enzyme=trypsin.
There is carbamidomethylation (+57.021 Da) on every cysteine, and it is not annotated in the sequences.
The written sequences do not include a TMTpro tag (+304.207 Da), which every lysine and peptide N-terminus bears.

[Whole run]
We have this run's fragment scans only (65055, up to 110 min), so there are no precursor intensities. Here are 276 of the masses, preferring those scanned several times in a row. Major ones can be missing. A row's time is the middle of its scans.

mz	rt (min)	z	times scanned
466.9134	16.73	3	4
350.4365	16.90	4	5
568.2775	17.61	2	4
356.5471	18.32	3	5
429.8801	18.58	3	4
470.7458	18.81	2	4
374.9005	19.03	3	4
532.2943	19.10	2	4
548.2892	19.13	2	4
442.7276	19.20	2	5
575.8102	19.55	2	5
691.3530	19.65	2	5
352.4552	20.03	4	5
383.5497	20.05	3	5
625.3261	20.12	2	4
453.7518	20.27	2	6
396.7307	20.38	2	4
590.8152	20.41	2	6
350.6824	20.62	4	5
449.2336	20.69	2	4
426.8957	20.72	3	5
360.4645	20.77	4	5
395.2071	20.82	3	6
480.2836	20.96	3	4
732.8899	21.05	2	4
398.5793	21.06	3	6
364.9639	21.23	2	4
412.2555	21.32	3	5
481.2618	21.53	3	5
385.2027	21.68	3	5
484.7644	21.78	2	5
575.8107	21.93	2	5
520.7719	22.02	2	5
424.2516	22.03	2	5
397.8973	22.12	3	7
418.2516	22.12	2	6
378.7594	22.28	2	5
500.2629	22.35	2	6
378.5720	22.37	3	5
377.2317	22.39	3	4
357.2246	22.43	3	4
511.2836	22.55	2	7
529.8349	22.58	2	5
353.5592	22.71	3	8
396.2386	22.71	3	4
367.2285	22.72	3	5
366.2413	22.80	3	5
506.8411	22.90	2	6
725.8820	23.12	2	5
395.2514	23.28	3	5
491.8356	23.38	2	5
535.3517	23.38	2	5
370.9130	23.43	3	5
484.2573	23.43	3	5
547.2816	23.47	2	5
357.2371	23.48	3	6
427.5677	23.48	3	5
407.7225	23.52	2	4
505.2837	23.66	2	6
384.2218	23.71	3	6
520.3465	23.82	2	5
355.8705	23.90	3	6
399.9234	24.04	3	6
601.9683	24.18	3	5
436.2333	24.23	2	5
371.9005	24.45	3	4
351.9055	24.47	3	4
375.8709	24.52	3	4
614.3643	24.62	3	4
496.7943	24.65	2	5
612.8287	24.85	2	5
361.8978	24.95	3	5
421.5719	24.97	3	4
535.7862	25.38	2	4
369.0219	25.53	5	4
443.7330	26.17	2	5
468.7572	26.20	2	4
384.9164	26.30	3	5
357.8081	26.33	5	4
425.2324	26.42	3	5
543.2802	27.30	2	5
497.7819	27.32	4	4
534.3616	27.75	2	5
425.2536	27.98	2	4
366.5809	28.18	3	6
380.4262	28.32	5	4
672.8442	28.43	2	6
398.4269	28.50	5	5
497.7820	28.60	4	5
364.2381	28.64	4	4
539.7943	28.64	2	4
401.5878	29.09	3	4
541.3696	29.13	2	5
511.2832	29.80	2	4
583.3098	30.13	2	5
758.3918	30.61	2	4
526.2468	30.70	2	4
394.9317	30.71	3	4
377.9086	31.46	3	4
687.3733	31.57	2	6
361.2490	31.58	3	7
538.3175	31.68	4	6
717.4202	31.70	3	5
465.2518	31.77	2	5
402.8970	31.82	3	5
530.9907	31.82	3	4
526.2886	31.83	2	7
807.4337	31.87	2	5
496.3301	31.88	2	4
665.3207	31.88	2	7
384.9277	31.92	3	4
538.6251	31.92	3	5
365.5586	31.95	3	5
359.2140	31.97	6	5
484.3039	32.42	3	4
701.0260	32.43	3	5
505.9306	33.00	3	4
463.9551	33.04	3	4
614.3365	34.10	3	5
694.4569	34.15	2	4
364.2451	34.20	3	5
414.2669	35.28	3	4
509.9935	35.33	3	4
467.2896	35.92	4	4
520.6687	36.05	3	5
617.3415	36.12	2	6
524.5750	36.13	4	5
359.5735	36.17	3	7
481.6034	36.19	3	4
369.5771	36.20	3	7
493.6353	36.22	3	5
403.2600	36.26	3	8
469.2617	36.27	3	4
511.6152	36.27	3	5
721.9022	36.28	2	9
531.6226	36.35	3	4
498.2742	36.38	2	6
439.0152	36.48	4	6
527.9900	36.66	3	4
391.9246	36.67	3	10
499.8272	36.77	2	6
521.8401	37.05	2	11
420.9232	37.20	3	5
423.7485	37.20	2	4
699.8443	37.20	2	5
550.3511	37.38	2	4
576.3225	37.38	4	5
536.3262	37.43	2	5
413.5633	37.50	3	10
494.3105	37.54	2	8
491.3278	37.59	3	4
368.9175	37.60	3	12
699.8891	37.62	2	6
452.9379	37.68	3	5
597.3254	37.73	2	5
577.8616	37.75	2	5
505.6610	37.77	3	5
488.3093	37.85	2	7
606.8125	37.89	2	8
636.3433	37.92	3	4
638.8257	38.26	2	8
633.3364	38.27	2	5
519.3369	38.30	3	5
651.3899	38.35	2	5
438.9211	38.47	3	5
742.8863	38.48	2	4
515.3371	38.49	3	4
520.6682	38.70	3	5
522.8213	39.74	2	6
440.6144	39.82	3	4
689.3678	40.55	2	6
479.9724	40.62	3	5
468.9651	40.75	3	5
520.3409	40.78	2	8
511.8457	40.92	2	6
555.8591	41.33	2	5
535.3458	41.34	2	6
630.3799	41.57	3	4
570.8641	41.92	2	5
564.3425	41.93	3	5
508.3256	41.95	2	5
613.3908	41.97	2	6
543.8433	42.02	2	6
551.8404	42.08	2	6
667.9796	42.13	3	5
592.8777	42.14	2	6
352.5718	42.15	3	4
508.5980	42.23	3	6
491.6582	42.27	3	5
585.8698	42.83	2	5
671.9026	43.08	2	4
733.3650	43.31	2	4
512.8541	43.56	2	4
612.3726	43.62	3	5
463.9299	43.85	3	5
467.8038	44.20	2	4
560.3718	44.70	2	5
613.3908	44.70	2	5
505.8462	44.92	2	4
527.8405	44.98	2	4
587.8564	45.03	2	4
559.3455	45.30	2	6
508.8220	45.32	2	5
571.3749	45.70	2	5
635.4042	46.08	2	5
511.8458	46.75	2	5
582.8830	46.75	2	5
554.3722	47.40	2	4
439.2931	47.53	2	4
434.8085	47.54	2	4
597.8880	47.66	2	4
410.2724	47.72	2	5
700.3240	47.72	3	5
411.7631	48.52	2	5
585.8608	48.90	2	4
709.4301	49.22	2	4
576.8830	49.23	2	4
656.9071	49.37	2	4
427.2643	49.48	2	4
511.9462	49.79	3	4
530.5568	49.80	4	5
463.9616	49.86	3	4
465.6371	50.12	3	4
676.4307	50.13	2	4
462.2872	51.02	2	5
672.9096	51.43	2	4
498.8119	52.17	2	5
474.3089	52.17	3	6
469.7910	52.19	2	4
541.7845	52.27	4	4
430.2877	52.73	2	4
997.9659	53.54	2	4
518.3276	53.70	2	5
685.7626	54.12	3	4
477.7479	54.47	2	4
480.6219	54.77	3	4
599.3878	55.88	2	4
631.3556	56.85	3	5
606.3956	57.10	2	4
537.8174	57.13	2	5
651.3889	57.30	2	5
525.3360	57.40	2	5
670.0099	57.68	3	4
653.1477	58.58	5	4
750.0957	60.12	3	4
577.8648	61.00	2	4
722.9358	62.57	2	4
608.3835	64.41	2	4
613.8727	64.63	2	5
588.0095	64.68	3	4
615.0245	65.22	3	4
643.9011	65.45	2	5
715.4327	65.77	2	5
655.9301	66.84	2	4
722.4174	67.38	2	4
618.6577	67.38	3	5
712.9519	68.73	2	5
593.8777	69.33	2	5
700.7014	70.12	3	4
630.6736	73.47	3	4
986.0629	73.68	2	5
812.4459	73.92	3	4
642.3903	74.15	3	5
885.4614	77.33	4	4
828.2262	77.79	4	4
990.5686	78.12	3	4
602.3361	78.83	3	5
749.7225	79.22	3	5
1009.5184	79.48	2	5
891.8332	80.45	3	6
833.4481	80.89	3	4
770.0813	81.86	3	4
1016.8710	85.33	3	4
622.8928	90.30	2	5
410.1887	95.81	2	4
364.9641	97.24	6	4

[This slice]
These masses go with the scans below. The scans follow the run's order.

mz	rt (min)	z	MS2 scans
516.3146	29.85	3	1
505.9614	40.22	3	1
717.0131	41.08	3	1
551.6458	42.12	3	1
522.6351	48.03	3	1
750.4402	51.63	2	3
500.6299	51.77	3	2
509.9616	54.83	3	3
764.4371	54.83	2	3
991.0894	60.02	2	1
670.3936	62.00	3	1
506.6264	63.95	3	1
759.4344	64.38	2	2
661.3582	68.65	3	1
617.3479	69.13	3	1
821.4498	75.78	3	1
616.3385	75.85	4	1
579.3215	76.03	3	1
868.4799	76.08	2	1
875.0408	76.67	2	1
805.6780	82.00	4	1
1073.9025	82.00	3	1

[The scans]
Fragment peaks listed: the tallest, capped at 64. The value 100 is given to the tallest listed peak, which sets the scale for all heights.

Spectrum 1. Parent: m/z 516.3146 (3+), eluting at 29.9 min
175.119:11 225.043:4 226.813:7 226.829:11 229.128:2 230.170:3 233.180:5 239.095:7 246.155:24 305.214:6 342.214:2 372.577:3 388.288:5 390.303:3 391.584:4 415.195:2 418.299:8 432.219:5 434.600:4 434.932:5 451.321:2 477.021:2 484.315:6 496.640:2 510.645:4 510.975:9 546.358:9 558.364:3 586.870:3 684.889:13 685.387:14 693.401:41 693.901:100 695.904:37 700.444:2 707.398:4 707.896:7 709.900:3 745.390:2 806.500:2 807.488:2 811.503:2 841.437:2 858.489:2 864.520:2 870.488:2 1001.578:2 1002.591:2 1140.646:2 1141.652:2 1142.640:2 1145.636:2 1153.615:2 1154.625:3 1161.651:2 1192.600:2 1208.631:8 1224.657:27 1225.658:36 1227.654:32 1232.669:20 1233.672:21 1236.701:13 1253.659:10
Best hit: LQHKGEAR
Estimated confidence: strong, 90%
Assignments: {"y1+": 175.119, "y2-NH3+": 229.128, "y2+": 246.155, "whole tag": 305.214, "b3++": 342.214, "a1+": 390.303, "y4-NH3+": 415.195, "b1+": 418.299, "y4+": 432.219, "prec-NH3+++": 510.645, "b2+": 546.358, "b4++": 558.364, "b5++": 586.870, "y5+": 864.520, "y6+": 1001.578}

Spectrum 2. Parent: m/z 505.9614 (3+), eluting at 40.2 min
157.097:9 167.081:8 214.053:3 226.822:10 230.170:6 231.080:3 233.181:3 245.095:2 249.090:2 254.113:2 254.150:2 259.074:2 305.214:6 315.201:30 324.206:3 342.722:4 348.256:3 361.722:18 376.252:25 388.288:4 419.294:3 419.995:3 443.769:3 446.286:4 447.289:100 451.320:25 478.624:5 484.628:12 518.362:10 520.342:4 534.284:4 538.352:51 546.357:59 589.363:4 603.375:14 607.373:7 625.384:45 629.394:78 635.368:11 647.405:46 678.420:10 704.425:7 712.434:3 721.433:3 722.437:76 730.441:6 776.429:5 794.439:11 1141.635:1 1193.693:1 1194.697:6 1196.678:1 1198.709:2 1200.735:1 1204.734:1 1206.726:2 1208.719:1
Best hit: AAVTM[Oxidation]PSSK
Estimated confidence: very strong, 99%
Assignments: {"int. TM[Oxidation]-H2O": 231.080, "int. M[Oxidation]P": 245.095, "int. TM[Oxidation]": 249.090, "whole tag": 305.214, "a1+": 348.256, "y4++": 361.722, "b1+": 376.252, "a2+": 419.294, "b2+": 447.289, "y1+": 451.320, "prec-CH4SO+++": 484.628, "a3+": 518.362, "y2-H2O+": 520.342, "y2+": 538.352, "b3+": 546.357, "y3-H2O+": 607.373, "y3+": 625.384, "b4-H2O+": 629.394, "b4+": 647.405, "y4-H2O+": 704.425, "y4+": 722.437, "b5-CH4SO+": 730.441, "b5-H2O+": 776.429, "b5+": 794.439}

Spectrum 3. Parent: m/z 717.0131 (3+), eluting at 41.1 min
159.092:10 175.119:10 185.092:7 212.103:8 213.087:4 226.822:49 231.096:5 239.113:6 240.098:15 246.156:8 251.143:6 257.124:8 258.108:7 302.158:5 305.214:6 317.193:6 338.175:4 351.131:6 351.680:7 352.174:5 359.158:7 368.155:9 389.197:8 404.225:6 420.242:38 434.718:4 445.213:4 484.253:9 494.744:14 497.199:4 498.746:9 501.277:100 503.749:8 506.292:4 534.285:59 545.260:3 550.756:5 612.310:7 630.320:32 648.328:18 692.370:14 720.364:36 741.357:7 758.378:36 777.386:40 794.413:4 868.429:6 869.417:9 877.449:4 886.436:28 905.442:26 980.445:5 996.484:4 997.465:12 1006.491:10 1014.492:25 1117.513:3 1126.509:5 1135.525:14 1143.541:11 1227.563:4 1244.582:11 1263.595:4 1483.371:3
Best hit: N[Deamidated]NWGQTEQQQEPSAAR
Estimated confidence: strong, 95%
Assignments: {"imm(W)": 159.092, "y1+": 175.119, "int. PS": 185.092, "int. TE-H2O": 213.087, "int. TE": 231.096, "int. EQ-H2O": 240.098, "y2+": 246.156, "y5++": 251.143, "int. QQ": 257.124, "int. EQ": 258.108, "whole tag": 305.214, "y3+": 317.193, "int. QTE": 359.158, "y4+": 404.225, "b1+": 420.242, "y8-H2O++": 434.718, "y5-NH3+": 484.253, "y9-H2O++": 498.746, "y5+": 501.277, "a2+": 506.292, "b2+": 534.285, "y6-H2O+": 612.310, "y6+": 630.320, "a3+": 692.370, "b3+": 720.364, "y7-NH3+": 741.357, "y7+": 758.378, "b4+": 777.386, "y8-H2O+": 868.429, "y8-NH3+": 869.417, "a5+": 877.449, "y8+": 886.436, "b5+": 905.442, "y9-H2O+": 996.484, "y9-NH3+": 997.465, "b6+": 1006.491, "y9+": 1014.492, "b7-H2O+": 1117.513, "y10-NH3+": 1126.509, "b7+": 1135.525, "y10+": 1143.541, "y11-NH3+": 1227.563, "y11+": 1244.582, "b8+": 1263.595}

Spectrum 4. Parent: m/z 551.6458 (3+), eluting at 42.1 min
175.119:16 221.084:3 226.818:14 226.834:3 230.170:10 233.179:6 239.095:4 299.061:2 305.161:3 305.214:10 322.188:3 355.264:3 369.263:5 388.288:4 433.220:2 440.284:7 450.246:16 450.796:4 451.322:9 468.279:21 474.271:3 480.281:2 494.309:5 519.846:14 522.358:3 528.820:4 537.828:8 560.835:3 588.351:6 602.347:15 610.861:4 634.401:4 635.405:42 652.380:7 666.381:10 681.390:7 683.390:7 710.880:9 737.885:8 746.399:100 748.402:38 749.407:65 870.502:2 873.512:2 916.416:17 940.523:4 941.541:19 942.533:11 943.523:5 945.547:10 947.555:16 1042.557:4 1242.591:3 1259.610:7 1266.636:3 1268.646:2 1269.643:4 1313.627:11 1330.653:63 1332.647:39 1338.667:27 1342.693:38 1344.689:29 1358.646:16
Best hit: KYSSEQFR
Estimated confidence: strong, 90%
Assignments: {"y1+": 175.119, "y2-NH3+": 305.161, "whole tag": 305.214, "y2+": 322.188, "b1++": 369.263, "y3-NH3+": 433.220, "y3+": 450.246, "b2++": 450.796, "b3++": 494.309, "b4-H2O++": 528.820, "b4++": 537.828, "b5++": 602.347, "b6++": 666.381, "y7+": 916.416}

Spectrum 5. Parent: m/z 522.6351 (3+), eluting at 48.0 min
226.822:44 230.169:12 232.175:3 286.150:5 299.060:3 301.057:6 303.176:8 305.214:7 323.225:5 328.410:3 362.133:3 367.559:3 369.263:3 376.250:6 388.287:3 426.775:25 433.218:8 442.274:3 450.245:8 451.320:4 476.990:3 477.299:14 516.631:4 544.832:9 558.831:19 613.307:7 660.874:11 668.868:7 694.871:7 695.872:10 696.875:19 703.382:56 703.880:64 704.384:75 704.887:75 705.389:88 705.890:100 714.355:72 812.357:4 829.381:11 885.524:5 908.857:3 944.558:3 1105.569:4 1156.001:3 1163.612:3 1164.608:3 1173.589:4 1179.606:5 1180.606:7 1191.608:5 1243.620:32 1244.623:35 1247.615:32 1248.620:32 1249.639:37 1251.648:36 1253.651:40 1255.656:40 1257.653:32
Best hit: KDTYFGAR
Estimated confidence: very strong, 99%
Assignments: {"y3-NH3+": 286.150, "y3+": 303.176, "whole tag": 305.214, "b1++": 369.263, "b2++": 426.775, "y4-NH3+": 433.218, "y4+": 450.245, "b3++": 477.299, "prec-H2O+++": 516.631, "b4++": 558.831, "y5+": 613.307, "b6++": 660.874, "y6+": 714.355, "y7-NH3+": 812.357, "y7+": 829.381}

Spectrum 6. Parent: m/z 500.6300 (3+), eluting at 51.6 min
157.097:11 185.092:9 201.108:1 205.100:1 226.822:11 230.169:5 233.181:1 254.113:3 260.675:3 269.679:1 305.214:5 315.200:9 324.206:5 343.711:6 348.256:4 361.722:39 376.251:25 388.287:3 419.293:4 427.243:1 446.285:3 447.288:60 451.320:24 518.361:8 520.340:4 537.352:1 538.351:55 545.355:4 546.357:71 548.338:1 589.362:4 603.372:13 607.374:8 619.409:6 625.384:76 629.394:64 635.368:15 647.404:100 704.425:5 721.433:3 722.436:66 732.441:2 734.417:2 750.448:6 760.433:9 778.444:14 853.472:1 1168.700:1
Relative to scan 2, the neutral mass is about 15.99 Da lighter. The peaks in common include that scan's b2+, b3+, b4+, y1+, y2+, y3+, y4+ and y4++. Shifted by that mass: that scan's b5+ to 778.444.
Best hit: AAVTMPSSK
Estimated confidence: very strong, 99%
Assignments: {"int. PS-CO": 157.097, "int. PS": 185.092, "y2-H2O++": 260.675, "y2++": 269.679, "whole tag": 305.214, "a1+": 348.256, "y4++": 361.722, "b1+": 376.251, "a2+": 419.293, "y5++": 427.243, "b2+": 447.288, "y1+": 451.320, "a3+": 518.361, "y2-H2O+": 520.340, "y2+": 538.351, "b3+": 546.357, "y3-H2O+": 607.374, "a4+": 619.409, "y3+": 625.384, "b4-H2O+": 629.394, "b4+": 647.404, "y4-H2O+": 704.425, "y4+": 722.436, "a5+": 750.448, "b5-H2O+": 760.433, "b5+": 778.444, "y5+": 853.472}

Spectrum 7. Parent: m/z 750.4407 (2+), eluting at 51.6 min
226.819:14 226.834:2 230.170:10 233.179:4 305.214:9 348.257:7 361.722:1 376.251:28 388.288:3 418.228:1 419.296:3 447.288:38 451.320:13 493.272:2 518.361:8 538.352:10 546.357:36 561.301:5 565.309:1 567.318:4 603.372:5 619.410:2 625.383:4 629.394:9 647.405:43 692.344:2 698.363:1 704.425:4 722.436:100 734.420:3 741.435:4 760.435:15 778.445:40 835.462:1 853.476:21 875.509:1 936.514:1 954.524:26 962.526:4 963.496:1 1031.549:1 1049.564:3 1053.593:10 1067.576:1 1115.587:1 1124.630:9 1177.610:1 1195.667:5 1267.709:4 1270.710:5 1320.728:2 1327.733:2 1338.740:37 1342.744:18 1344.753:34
The same neutral mass as scan 6, in a different charge state and at about the same time. The peaks in common include scan 6's b4+, b5+, y1+, y2+, y3+, y4+, y4++ and y5+.
Best hit: AAVTMPSSK
Estimated confidence: very strong, 99%
Assignments: {"whole tag": 305.214, "a1+": 348.257, "y4++": 361.722, "b1+": 376.251, "a2+": 419.296, "b2+": 447.288, "y1+": 451.320, "a3+": 518.361, "y2+": 538.352, "b3+": 546.357, "a4+": 619.410, "y3+": 625.383, "b4-H2O+": 629.394, "b4+": 647.405, "y4-H2O+": 704.425, "y4+": 722.436, "prec-H2O++": 741.435, "b5-H2O+": 760.435, "b5+": 778.445, "y5-H2O+": 835.462, "y5+": 853.476, "y6-H2O+": 936.514, "y6+": 954.524, "b7+": 962.526, "b8-H2O+": 1031.549, "b8+": 1049.564, "y7+": 1053.593, "y8+": 1124.630}

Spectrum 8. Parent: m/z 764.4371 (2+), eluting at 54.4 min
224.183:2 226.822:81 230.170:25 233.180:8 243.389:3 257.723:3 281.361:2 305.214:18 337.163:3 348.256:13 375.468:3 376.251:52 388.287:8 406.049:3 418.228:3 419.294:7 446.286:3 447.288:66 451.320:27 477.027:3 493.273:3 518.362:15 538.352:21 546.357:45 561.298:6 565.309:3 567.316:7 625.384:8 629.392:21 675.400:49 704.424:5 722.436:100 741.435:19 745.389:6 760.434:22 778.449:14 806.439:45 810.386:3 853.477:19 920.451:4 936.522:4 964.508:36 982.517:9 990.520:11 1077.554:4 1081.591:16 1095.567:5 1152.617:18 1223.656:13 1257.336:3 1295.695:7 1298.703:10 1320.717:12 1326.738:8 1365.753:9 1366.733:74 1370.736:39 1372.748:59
Against scan 6, the neutral mass is about 27.99 Da heavier. Recurring here: scan 6's b1+, b2+, b3+, y1+, y2+, y3+, y4+ and y5+. Shifted by that mass: that scan's b4+ to 675.400, b5+ to 806.439.
Best hit: AAVT[Formyl]MPSSK
Estimated confidence: strong, 90%
Assignments: {"whole tag": 305.214, "a1+": 348.256, "b1+": 376.251, "a2+": 419.294, "b2+": 447.288, "y1+": 451.320, "a3+": 518.362, "y2+": 538.352, "b3+": 546.357, "y3+": 625.384, "b4+": 675.400, "y4-H2O+": 704.424, "y4+": 722.436, "a5+": 778.449, "b5+": 806.439, "y5+": 853.477, "y6-H2O+": 964.508, "y6+": 982.517, "b7+": 990.520, "b8+": 1077.554, "y7+": 1081.591, "y8+": 1152.617}

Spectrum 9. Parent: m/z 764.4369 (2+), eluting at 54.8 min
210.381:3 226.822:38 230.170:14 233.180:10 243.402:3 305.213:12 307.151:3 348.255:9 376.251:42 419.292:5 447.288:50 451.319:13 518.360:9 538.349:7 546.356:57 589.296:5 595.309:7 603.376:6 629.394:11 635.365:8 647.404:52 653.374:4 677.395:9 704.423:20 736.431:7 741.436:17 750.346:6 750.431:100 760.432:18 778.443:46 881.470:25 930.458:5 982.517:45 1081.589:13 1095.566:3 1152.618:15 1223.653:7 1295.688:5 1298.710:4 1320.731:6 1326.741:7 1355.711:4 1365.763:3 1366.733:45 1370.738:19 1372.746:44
Same precursor as scan 8 and at about the same time. A modification may sit on another residue here, which would move the fragments between the two sites. Recurring here: that scan's b1+, b2+, b3+, y1+, y2+, y6+, y7+ and y8+.
Best hit: AAVTMPS[Formyl]SK
Estimated confidence: strong, 85%
Assignments: {"whole tag": 305.213, "a1+": 348.255, "b1+": 376.251, "a2+": 419.292, "b2+": 447.288, "y1+": 451.319, "a3+": 518.360, "y2+": 538.349, "b3+": 546.356, "b4-H2O+": 629.394, "y3-H2O+": 635.365, "b4+": 647.404, "y3+": 653.374, "y4+": 750.431, "b5-H2O+": 760.432, "b5+": 778.443, "y5+": 881.470, "y6+": 982.517, "y7+": 1081.589, "y8+": 1152.618}

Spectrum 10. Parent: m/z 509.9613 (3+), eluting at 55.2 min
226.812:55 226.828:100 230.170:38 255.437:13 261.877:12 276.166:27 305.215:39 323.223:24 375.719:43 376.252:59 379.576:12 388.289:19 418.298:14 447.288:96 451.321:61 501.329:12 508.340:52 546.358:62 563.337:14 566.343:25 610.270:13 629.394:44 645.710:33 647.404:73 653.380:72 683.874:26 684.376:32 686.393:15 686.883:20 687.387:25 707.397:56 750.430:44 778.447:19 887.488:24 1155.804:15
The same neutral mass as scan 8, at another charge. A modification may sit on another residue here, which would move the fragments between the two sites. Recurring here: that scan's b1+, b2+, b3+ and y1+.
Best hit: AAVTMPSS[Formyl]K
Estimated confidence: strong, 85%
Not ruled out: AAVTMPS[Formyl]SK, very weak, 5%
Assignments (top candidate): {"whole tag": 305.215, "y4++": 375.719, "b1+": 376.252, "b2+": 447.288, "y1+": 451.321, "b3+": 546.358, "y2+": 566.343, "b4-H2O+": 629.394, "b4+": 647.404, "y3+": 653.380, "y4+": 750.430, "b5+": 778.447}

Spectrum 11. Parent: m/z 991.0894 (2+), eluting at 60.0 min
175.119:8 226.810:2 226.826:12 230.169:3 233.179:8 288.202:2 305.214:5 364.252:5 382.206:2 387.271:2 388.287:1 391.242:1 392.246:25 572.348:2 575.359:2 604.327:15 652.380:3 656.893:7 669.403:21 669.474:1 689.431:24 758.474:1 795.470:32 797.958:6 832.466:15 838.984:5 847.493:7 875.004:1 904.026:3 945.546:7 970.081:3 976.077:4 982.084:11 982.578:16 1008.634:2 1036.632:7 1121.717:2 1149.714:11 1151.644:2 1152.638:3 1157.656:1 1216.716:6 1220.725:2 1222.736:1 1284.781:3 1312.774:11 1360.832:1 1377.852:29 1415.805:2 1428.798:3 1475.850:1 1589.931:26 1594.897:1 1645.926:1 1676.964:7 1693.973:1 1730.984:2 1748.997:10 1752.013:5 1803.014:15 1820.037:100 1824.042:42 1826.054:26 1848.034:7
Best hit: SPDKIYPGQVLR
Estimated confidence: very strong, 99%
Assignments: {"y1+": 175.119, "y2+": 288.202, "whole tag": 305.214, "a1+": 364.252, "int. PGQV": 382.206, "y3+": 387.271, "b1+": 392.246, "y5+": 572.348, "b3+": 604.327, "y6-NH3+": 652.380, "b6++": 656.893, "y6+": 669.403, "y9++": 689.431, "int. PDKI": 758.474, "y11++": 795.470, "b9++": 797.958, "y7+": 832.466, "b10-NH3++": 838.984, "b10++": 847.493, "b11++": 904.026, "y8+": 945.546, "prec-H2O++": 982.084, "prec-NH3++": 982.578, "a4+": 1008.634, "b4+": 1036.632, "a5+": 1121.717, "b5+": 1149.714, "a6+": 1284.781, "b6+": 1312.774, "y9-NH3+": 1360.832, "y9+": 1377.852, "y10-NH3+": 1475.850, "y11+": 1589.931, "b9+": 1594.897, "b10-NH3+": 1676.964, "b10+": 1693.973}

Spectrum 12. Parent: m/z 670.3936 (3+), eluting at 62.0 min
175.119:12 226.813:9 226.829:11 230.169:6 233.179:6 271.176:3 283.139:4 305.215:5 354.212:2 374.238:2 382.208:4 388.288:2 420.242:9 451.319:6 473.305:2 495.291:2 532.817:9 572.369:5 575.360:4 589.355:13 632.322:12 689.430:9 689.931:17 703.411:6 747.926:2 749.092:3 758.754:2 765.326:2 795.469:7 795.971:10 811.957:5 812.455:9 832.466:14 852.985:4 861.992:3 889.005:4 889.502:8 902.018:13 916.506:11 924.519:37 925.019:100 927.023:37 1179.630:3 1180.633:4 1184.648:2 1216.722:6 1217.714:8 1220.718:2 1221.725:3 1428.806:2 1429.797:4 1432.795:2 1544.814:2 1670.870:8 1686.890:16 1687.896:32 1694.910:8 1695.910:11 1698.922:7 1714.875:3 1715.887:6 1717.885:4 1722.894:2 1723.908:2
Against scan 11, this peptide measures about 27.99 Da heavier. Recurring here: that scan's y1+, y7+, y9++ and y11++. Moved by the same mass, divided by the ion's charge: scan 11's b1+ to 420.242, b3+ to 632.322, b9++ to 811.957.
Best hit: S[Formyl]PDKIYPGQVLR
Estimated confidence: strong, 90%
Assignments: {"y1+": 175.119, "y2-NH3+": 271.176, "whole tag": 305.215, "b1+": 420.242, "b4++": 532.817, "b5++": 589.355, "b3+": 632.322, "y9++": 689.430, "b8++": 747.926, "y11++": 795.469, "y11++ iso1": 795.971, "b9++": 811.957, "b9++ iso1": 812.455, "y7+": 832.466, "b10-NH3++": 852.985}

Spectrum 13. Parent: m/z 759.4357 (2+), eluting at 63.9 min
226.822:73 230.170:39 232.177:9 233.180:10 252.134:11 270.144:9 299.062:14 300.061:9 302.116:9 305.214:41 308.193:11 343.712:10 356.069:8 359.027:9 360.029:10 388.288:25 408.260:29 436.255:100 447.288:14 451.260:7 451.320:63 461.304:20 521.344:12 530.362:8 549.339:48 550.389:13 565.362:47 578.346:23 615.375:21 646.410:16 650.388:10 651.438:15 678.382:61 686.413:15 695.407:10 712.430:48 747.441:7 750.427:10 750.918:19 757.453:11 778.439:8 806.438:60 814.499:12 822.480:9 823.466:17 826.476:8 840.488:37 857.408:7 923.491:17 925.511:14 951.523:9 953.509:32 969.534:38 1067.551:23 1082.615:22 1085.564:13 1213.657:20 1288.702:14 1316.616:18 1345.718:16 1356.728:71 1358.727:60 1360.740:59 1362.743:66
Best hit: MIEQFNK
Estimated confidence: weak, 50%
Not ruled out: MLEQFNK, weak, 50%
Assignments (top candidate): {"whole tag": 305.214, "a1+": 408.260, "b1+": 436.255, "y1+": 451.320, "a2+": 521.344, "b2+": 549.339, "y2+": 565.362, "a3+": 650.388, "b3+": 678.382, "y3-NH3+": 695.407, "y3+": 712.430, "prec-H2O++": 750.427, "prec-NH3++": 750.918, "b4+": 806.438, "y4-H2O+": 822.480, "y4-NH3+": 823.466, "y4+": 840.488, "a5+": 925.511, "y5-H2O+": 951.523, "b5+": 953.509, "y5+": 969.534, "b6+": 1067.551, "y6+": 1082.615}
Likely interfering peptide: AAPAAASMTIPKPAYQGPAGAAEER, charge 4, m/z 759.41; its peaks: b2+ 447.288, b4+ 615.375, b5+ 686.413, b6+ 757.453, y9+ 857.408, y13+ 1316.616

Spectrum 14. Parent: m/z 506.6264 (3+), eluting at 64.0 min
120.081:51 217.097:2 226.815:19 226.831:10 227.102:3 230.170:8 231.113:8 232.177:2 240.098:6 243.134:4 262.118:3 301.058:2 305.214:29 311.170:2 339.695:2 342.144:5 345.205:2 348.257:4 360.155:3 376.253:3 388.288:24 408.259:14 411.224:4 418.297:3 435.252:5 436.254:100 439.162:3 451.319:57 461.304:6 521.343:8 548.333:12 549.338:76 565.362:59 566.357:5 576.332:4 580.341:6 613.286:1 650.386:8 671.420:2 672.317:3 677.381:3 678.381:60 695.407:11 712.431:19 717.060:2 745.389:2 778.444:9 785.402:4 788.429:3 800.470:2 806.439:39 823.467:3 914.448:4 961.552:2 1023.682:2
Best hit: MIEQFNK
Estimated confidence: weak, 50%
Not ruled out: MLEQFNK, weak, 50%
Assignments (top candidate): {"imm(F)": 120.081, "int. IE": 243.134, "int. FN": 262.118, "whole tag": 305.214, "a1+": 408.259, "b1+": 436.254, "y1+": 451.319, "a2+": 521.343, "y2-NH3+": 548.333, "b2+": 549.338, "y2+": 565.362, "a3+": 650.386, "b3+": 678.381, "y3-NH3+": 695.407, "y3+": 712.431, "a4+": 778.444, "b4-H2O+": 788.429, "b4+": 806.439, "y4-NH3+": 823.467}

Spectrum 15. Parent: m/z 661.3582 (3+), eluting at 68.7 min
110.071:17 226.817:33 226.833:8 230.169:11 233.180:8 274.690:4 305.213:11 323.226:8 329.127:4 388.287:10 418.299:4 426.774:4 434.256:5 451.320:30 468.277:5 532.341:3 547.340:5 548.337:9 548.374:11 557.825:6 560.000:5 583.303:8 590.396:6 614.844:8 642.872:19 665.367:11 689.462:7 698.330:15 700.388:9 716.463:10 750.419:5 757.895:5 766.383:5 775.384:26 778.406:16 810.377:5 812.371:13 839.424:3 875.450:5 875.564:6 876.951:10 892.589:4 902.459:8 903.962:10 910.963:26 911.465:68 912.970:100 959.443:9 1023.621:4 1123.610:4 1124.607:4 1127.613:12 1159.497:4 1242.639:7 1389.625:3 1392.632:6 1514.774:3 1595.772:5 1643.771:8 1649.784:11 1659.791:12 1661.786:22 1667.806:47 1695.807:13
Best hit: YDDNFMSVVRK
Estimated confidence: very strong, 99%
Assignments: {"whole tag": 305.213, "y1+": 451.320, "b1+": 468.277, "b2+": 583.303, "y2-NH3+": 590.396, "y8++": 642.872, "y3-NH3+": 689.462, "b3+": 698.330, "y9++": 700.388, "y10++": 757.895, "b10++": 766.383, "b4+": 812.371, "y5-NH3+": 875.564, "y5+": 892.589, "b5+": 959.443, "y6+": 1023.621, "b7-H2O+": 1159.497, "y10+": 1514.774}

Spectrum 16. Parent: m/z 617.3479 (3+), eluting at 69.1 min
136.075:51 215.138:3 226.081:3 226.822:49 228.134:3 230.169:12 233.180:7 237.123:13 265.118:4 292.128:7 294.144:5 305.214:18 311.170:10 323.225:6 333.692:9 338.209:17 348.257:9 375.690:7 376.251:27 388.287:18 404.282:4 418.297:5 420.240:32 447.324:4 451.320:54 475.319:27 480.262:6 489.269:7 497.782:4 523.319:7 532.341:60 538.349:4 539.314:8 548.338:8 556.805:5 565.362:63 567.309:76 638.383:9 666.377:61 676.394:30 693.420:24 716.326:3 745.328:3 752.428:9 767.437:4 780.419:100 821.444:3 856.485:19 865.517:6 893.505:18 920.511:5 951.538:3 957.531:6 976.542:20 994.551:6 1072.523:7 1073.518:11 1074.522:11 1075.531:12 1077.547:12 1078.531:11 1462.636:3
Best hit: DFVNLTYQNK
Estimated confidence: very strong, 99%
Assignments: {"imm(Y)": 136.075, "int. LT": 215.138, "int. NL": 228.134, "int. TY-CO": 237.123, "int. TY": 265.118, "int. YQ": 292.128, "whole tag": 305.214, "b1+": 420.240, "y1+": 451.320, "a2+": 539.314, "y2-NH3+": 548.338, "y2+": 565.362, "b2+": 567.309, "a3+": 638.383, "b3+": 666.377, "y3-NH3+": 676.394, "y3+": 693.420, "a4+": 752.428, "b4+": 780.419, "y4+": 856.485, "b5+": 893.505, "y5+": 957.531, "b6-H2O+": 976.542, "b6+": 994.551}

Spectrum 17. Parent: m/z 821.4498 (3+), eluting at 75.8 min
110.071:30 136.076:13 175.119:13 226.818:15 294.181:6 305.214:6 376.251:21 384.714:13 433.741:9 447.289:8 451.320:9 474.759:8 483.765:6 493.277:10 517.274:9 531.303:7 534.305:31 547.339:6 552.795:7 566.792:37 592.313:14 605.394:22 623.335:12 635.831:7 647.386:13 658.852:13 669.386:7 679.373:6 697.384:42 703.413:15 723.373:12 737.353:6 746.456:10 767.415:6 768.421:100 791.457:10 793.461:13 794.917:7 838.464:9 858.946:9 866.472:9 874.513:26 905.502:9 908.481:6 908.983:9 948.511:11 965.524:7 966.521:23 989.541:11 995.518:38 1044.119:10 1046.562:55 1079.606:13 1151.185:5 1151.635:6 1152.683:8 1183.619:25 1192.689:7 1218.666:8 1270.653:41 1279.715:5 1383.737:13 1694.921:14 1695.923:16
Best hit: AASYAPTLISHGDQVLPYVR
Estimated confidence: very strong, 99%
Assignments: {"imm(H)": 110.071, "imm(Y)": 136.076, "y1+": 175.119, "whole tag": 305.214, "b1+": 376.251, "b2+": 447.289, "y4-NH3+": 517.274, "y4+": 534.305, "y10++": 592.313, "y11++": 635.831, "y5+": 647.386, "a4+": 669.386, "b4-H2O+": 679.373, "b4+": 697.384, "y6+": 746.456, "b5+": 768.421, "b13++": 794.917, "b14++": 858.946, "y7+": 874.513, "b15++": 908.481, "b15++ iso1": 908.983, "b7-H2O+": 948.511, "b7+": 966.521, "y8+": 989.541, "y9+": 1046.562, "b8+": 1079.606, "y10+": 1183.619, "b9+": 1192.689, "y11+": 1270.653, "b10+": 1279.715, "y12+": 1383.737, "y15+": 1694.921, "y15+ iso1": 1695.923}

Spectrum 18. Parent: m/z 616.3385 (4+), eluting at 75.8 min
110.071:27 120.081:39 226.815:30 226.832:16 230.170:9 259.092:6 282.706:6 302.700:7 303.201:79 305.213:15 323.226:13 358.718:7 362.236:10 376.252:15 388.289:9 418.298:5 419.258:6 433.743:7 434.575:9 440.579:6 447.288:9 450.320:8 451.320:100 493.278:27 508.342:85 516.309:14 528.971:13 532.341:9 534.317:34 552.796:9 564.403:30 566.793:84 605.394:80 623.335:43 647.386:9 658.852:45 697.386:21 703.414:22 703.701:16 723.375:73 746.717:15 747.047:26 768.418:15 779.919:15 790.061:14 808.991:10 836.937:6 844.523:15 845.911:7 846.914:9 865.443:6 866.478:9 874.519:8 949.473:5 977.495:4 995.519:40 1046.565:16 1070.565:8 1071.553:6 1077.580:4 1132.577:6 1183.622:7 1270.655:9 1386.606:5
The same neutral mass as scan 17, in a different charge state and at about the same time. Shared peaks include that scan's b2+, b4+, b5+, y5+, y7+, y9+, y10+ and y11+.
Best hit: AASYAPTLISHGDQVLPYVR
Estimated confidence: strong, 90%
Assignments: {"imm(H)": 110.071, "whole tag": 305.213, "b1+": 376.252, "b2+": 447.288, "b3-H2O+": 516.309, "b3+": 534.317, "y5+": 647.386, "b4+": 697.386, "b5+": 768.418, "y7+": 874.519, "y9+": 1046.565, "y10+": 1183.622, "y11+": 1270.655}

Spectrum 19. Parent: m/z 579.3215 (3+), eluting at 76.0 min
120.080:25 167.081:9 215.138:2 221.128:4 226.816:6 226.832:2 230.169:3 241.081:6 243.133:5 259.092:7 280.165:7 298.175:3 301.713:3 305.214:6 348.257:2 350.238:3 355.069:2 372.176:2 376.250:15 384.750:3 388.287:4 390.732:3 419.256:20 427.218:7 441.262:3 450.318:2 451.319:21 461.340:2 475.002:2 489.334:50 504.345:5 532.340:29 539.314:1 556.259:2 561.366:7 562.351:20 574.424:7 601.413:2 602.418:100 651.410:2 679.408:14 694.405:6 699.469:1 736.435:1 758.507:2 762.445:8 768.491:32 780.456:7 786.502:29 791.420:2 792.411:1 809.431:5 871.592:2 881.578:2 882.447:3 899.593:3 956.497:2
Best hit: NIFTFDDQK
Estimated confidence: very strong, 99%
Assignments: {"imm(F)": 120.080, "whole tag": 305.214, "b1+": 419.256, "y1+": 451.319, "a2+": 504.345, "b2+": 532.340, "y2-H2O+": 561.366, "y2-NH3+": 562.351, "a3+": 651.410, "b3+": 679.408, "y3+": 694.405, "b4-H2O+": 762.445, "b4+": 780.456, "y4-H2O+": 791.420, "y4-NH3+": 792.411, "y4+": 809.431, "y5+": 956.497}

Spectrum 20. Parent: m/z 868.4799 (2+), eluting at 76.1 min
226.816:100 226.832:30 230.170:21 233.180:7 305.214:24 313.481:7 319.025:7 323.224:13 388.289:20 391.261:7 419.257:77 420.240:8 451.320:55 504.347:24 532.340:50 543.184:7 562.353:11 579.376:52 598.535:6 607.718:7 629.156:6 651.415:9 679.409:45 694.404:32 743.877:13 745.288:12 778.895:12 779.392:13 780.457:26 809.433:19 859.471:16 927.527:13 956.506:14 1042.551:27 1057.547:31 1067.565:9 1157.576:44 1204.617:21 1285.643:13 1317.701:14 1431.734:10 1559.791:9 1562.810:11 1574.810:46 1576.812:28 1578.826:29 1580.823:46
Same neutral mass as scan 19, in a different charge state and at about the same time. The peaks in common include that scan's b1+, b2+, b3+, b4+, y1+, y3+, y4+ and y5+.
Best hit: NIFTFDDQK
Estimated confidence: very strong, 99%
Assignments: {"whole tag": 305.214, "a1+": 391.261, "b1+": 419.257, "y1+": 451.320, "a2+": 504.347, "b2+": 532.340, "y2-NH3+": 562.353, "y2+": 579.376, "a3+": 651.415, "b3+": 679.409, "y3+": 694.404, "b4+": 780.457, "y4+": 809.433, "prec-H2O++": 859.471, "b5+": 927.527, "y5+": 956.506, "b6+": 1042.551, "y6+": 1057.547, "b7+": 1157.576, "y7+": 1204.617, "b8+": 1285.643, "y8+": 1317.701}

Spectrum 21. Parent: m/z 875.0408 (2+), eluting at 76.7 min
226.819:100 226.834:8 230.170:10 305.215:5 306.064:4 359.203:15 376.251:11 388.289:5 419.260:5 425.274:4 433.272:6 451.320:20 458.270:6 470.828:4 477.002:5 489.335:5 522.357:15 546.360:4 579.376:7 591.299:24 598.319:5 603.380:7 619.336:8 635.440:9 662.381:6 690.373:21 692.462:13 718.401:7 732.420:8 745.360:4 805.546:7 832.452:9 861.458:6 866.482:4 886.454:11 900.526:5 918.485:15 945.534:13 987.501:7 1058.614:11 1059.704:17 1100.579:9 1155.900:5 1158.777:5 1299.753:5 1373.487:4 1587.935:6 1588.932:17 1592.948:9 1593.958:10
Best hit: NGDVPLTIIAK
Estimated confidence: very strong, 99%
Assignments: {"whole tag": 305.215, "b1+": 419.260, "int. PLTI": 425.274, "y1+": 451.320, "b2-H2O+": 458.270, "y2+": 522.357, "b3+": 591.299, "y3+": 635.440, "a4+": 662.381, "b4+": 690.373, "y7+": 1059.704, "y8+": 1158.777}

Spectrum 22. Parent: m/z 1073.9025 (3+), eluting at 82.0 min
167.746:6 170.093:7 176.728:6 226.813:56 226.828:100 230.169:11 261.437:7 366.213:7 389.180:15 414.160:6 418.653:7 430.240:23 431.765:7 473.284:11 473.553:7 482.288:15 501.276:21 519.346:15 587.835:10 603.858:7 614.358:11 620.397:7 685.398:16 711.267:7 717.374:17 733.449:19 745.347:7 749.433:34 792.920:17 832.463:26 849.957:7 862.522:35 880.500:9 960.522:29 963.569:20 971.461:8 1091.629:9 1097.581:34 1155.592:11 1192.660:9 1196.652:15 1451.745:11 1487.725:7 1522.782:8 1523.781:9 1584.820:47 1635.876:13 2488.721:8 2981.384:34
Best hit: TLTELTQTSGDALPYQVHQFAIAPASR
Estimated confidence: very strong, 99%
Assignments: {"int. PYQ": 389.180, "y4+": 430.240, "y5+": 501.276, "b2+": 519.346, "y6+": 614.358, "b3+": 620.397, "y7+": 685.398, "b4+": 749.433, "y14++": 792.920, "y8+": 832.463, "b5+": 862.522, "y9+": 960.522, "b6+": 963.569, "b7+": 1091.629, "y10+": 1097.581, "b8+": 1192.660, "y11+": 1196.652, "b11+": 1451.745, "b12+": 1522.782, "b12+ iso1": 1523.781, "y14+": 1584.820, "b13+": 1635.876}

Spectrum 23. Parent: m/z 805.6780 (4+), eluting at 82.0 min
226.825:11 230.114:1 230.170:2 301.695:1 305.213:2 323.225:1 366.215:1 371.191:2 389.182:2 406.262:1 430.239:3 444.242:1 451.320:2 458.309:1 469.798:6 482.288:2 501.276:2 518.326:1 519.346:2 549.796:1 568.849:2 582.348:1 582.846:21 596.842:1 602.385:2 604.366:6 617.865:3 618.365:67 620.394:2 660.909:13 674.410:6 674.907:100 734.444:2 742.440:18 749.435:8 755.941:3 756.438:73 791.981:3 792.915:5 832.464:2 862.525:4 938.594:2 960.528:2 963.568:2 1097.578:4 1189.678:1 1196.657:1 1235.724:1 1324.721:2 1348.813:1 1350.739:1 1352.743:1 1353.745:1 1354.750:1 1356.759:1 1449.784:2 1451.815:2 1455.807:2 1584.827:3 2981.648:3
Same neutral mass as scan 22, in a different charge state and at about the same time. Recurring here: scan 22's y4+, y5+, y8+, y9+, y10+, y11+, y14+ and y14++.
Best hit: TLTELTQTSGDALPYQVHQFAIAPASR
Estimated confidence: strong, 90%
Assignments: {"whole tag": 305.213, "b1+": 406.262, "y4+": 430.239, "y5+": 501.276, "b2+": 519.346, "b3-H2O+": 602.385, "b3+": 620.394, "b4+": 749.435, "y14++": 792.915, "y8+": 832.464, "b5+": 862.525, "y9+": 960.528, "b6+": 963.568, "y10+": 1097.578, "y11+": 1196.657, "y12+": 1324.721, "y14+": 1584.827}

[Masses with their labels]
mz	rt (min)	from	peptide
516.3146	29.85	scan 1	LQHKGEAR
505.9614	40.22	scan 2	AAVTM[Oxidation]PSSK
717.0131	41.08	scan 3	N[Deamidated]NWGQTEQQQEPSAAR
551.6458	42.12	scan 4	KYSSEQFR
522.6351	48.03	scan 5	KDTYFGAR
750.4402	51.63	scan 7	AAVTMPSSK
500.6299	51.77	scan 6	AAVTMPSSK
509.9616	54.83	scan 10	AAVTMPSS[Formyl]K (site uncertain)
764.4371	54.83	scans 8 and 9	AAVT[Formyl]MPSSK
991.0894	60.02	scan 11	SPDKIYPGQVLR
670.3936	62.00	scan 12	S[Formyl]PDKIYPGQVLR
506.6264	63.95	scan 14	MIEQFNK (I or L uncertain)
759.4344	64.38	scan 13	MIEQFNK (I or L uncertain)
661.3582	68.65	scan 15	YDDNFMSVVRK
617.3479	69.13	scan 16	DFVNLTYQNK
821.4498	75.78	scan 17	AASYAPTLISHGDQVLPYVR
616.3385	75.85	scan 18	AASYAPTLISHGDQVLPYVR
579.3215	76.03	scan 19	NIFTFDDQK
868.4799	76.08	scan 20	NIFTFDDQK
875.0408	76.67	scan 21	NGDVPLTIIAK
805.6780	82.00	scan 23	TLTELTQTSGDALPYQVHQFAIAPASR
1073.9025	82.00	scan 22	TLTELTQTSGDALPYQVHQFAIAPASR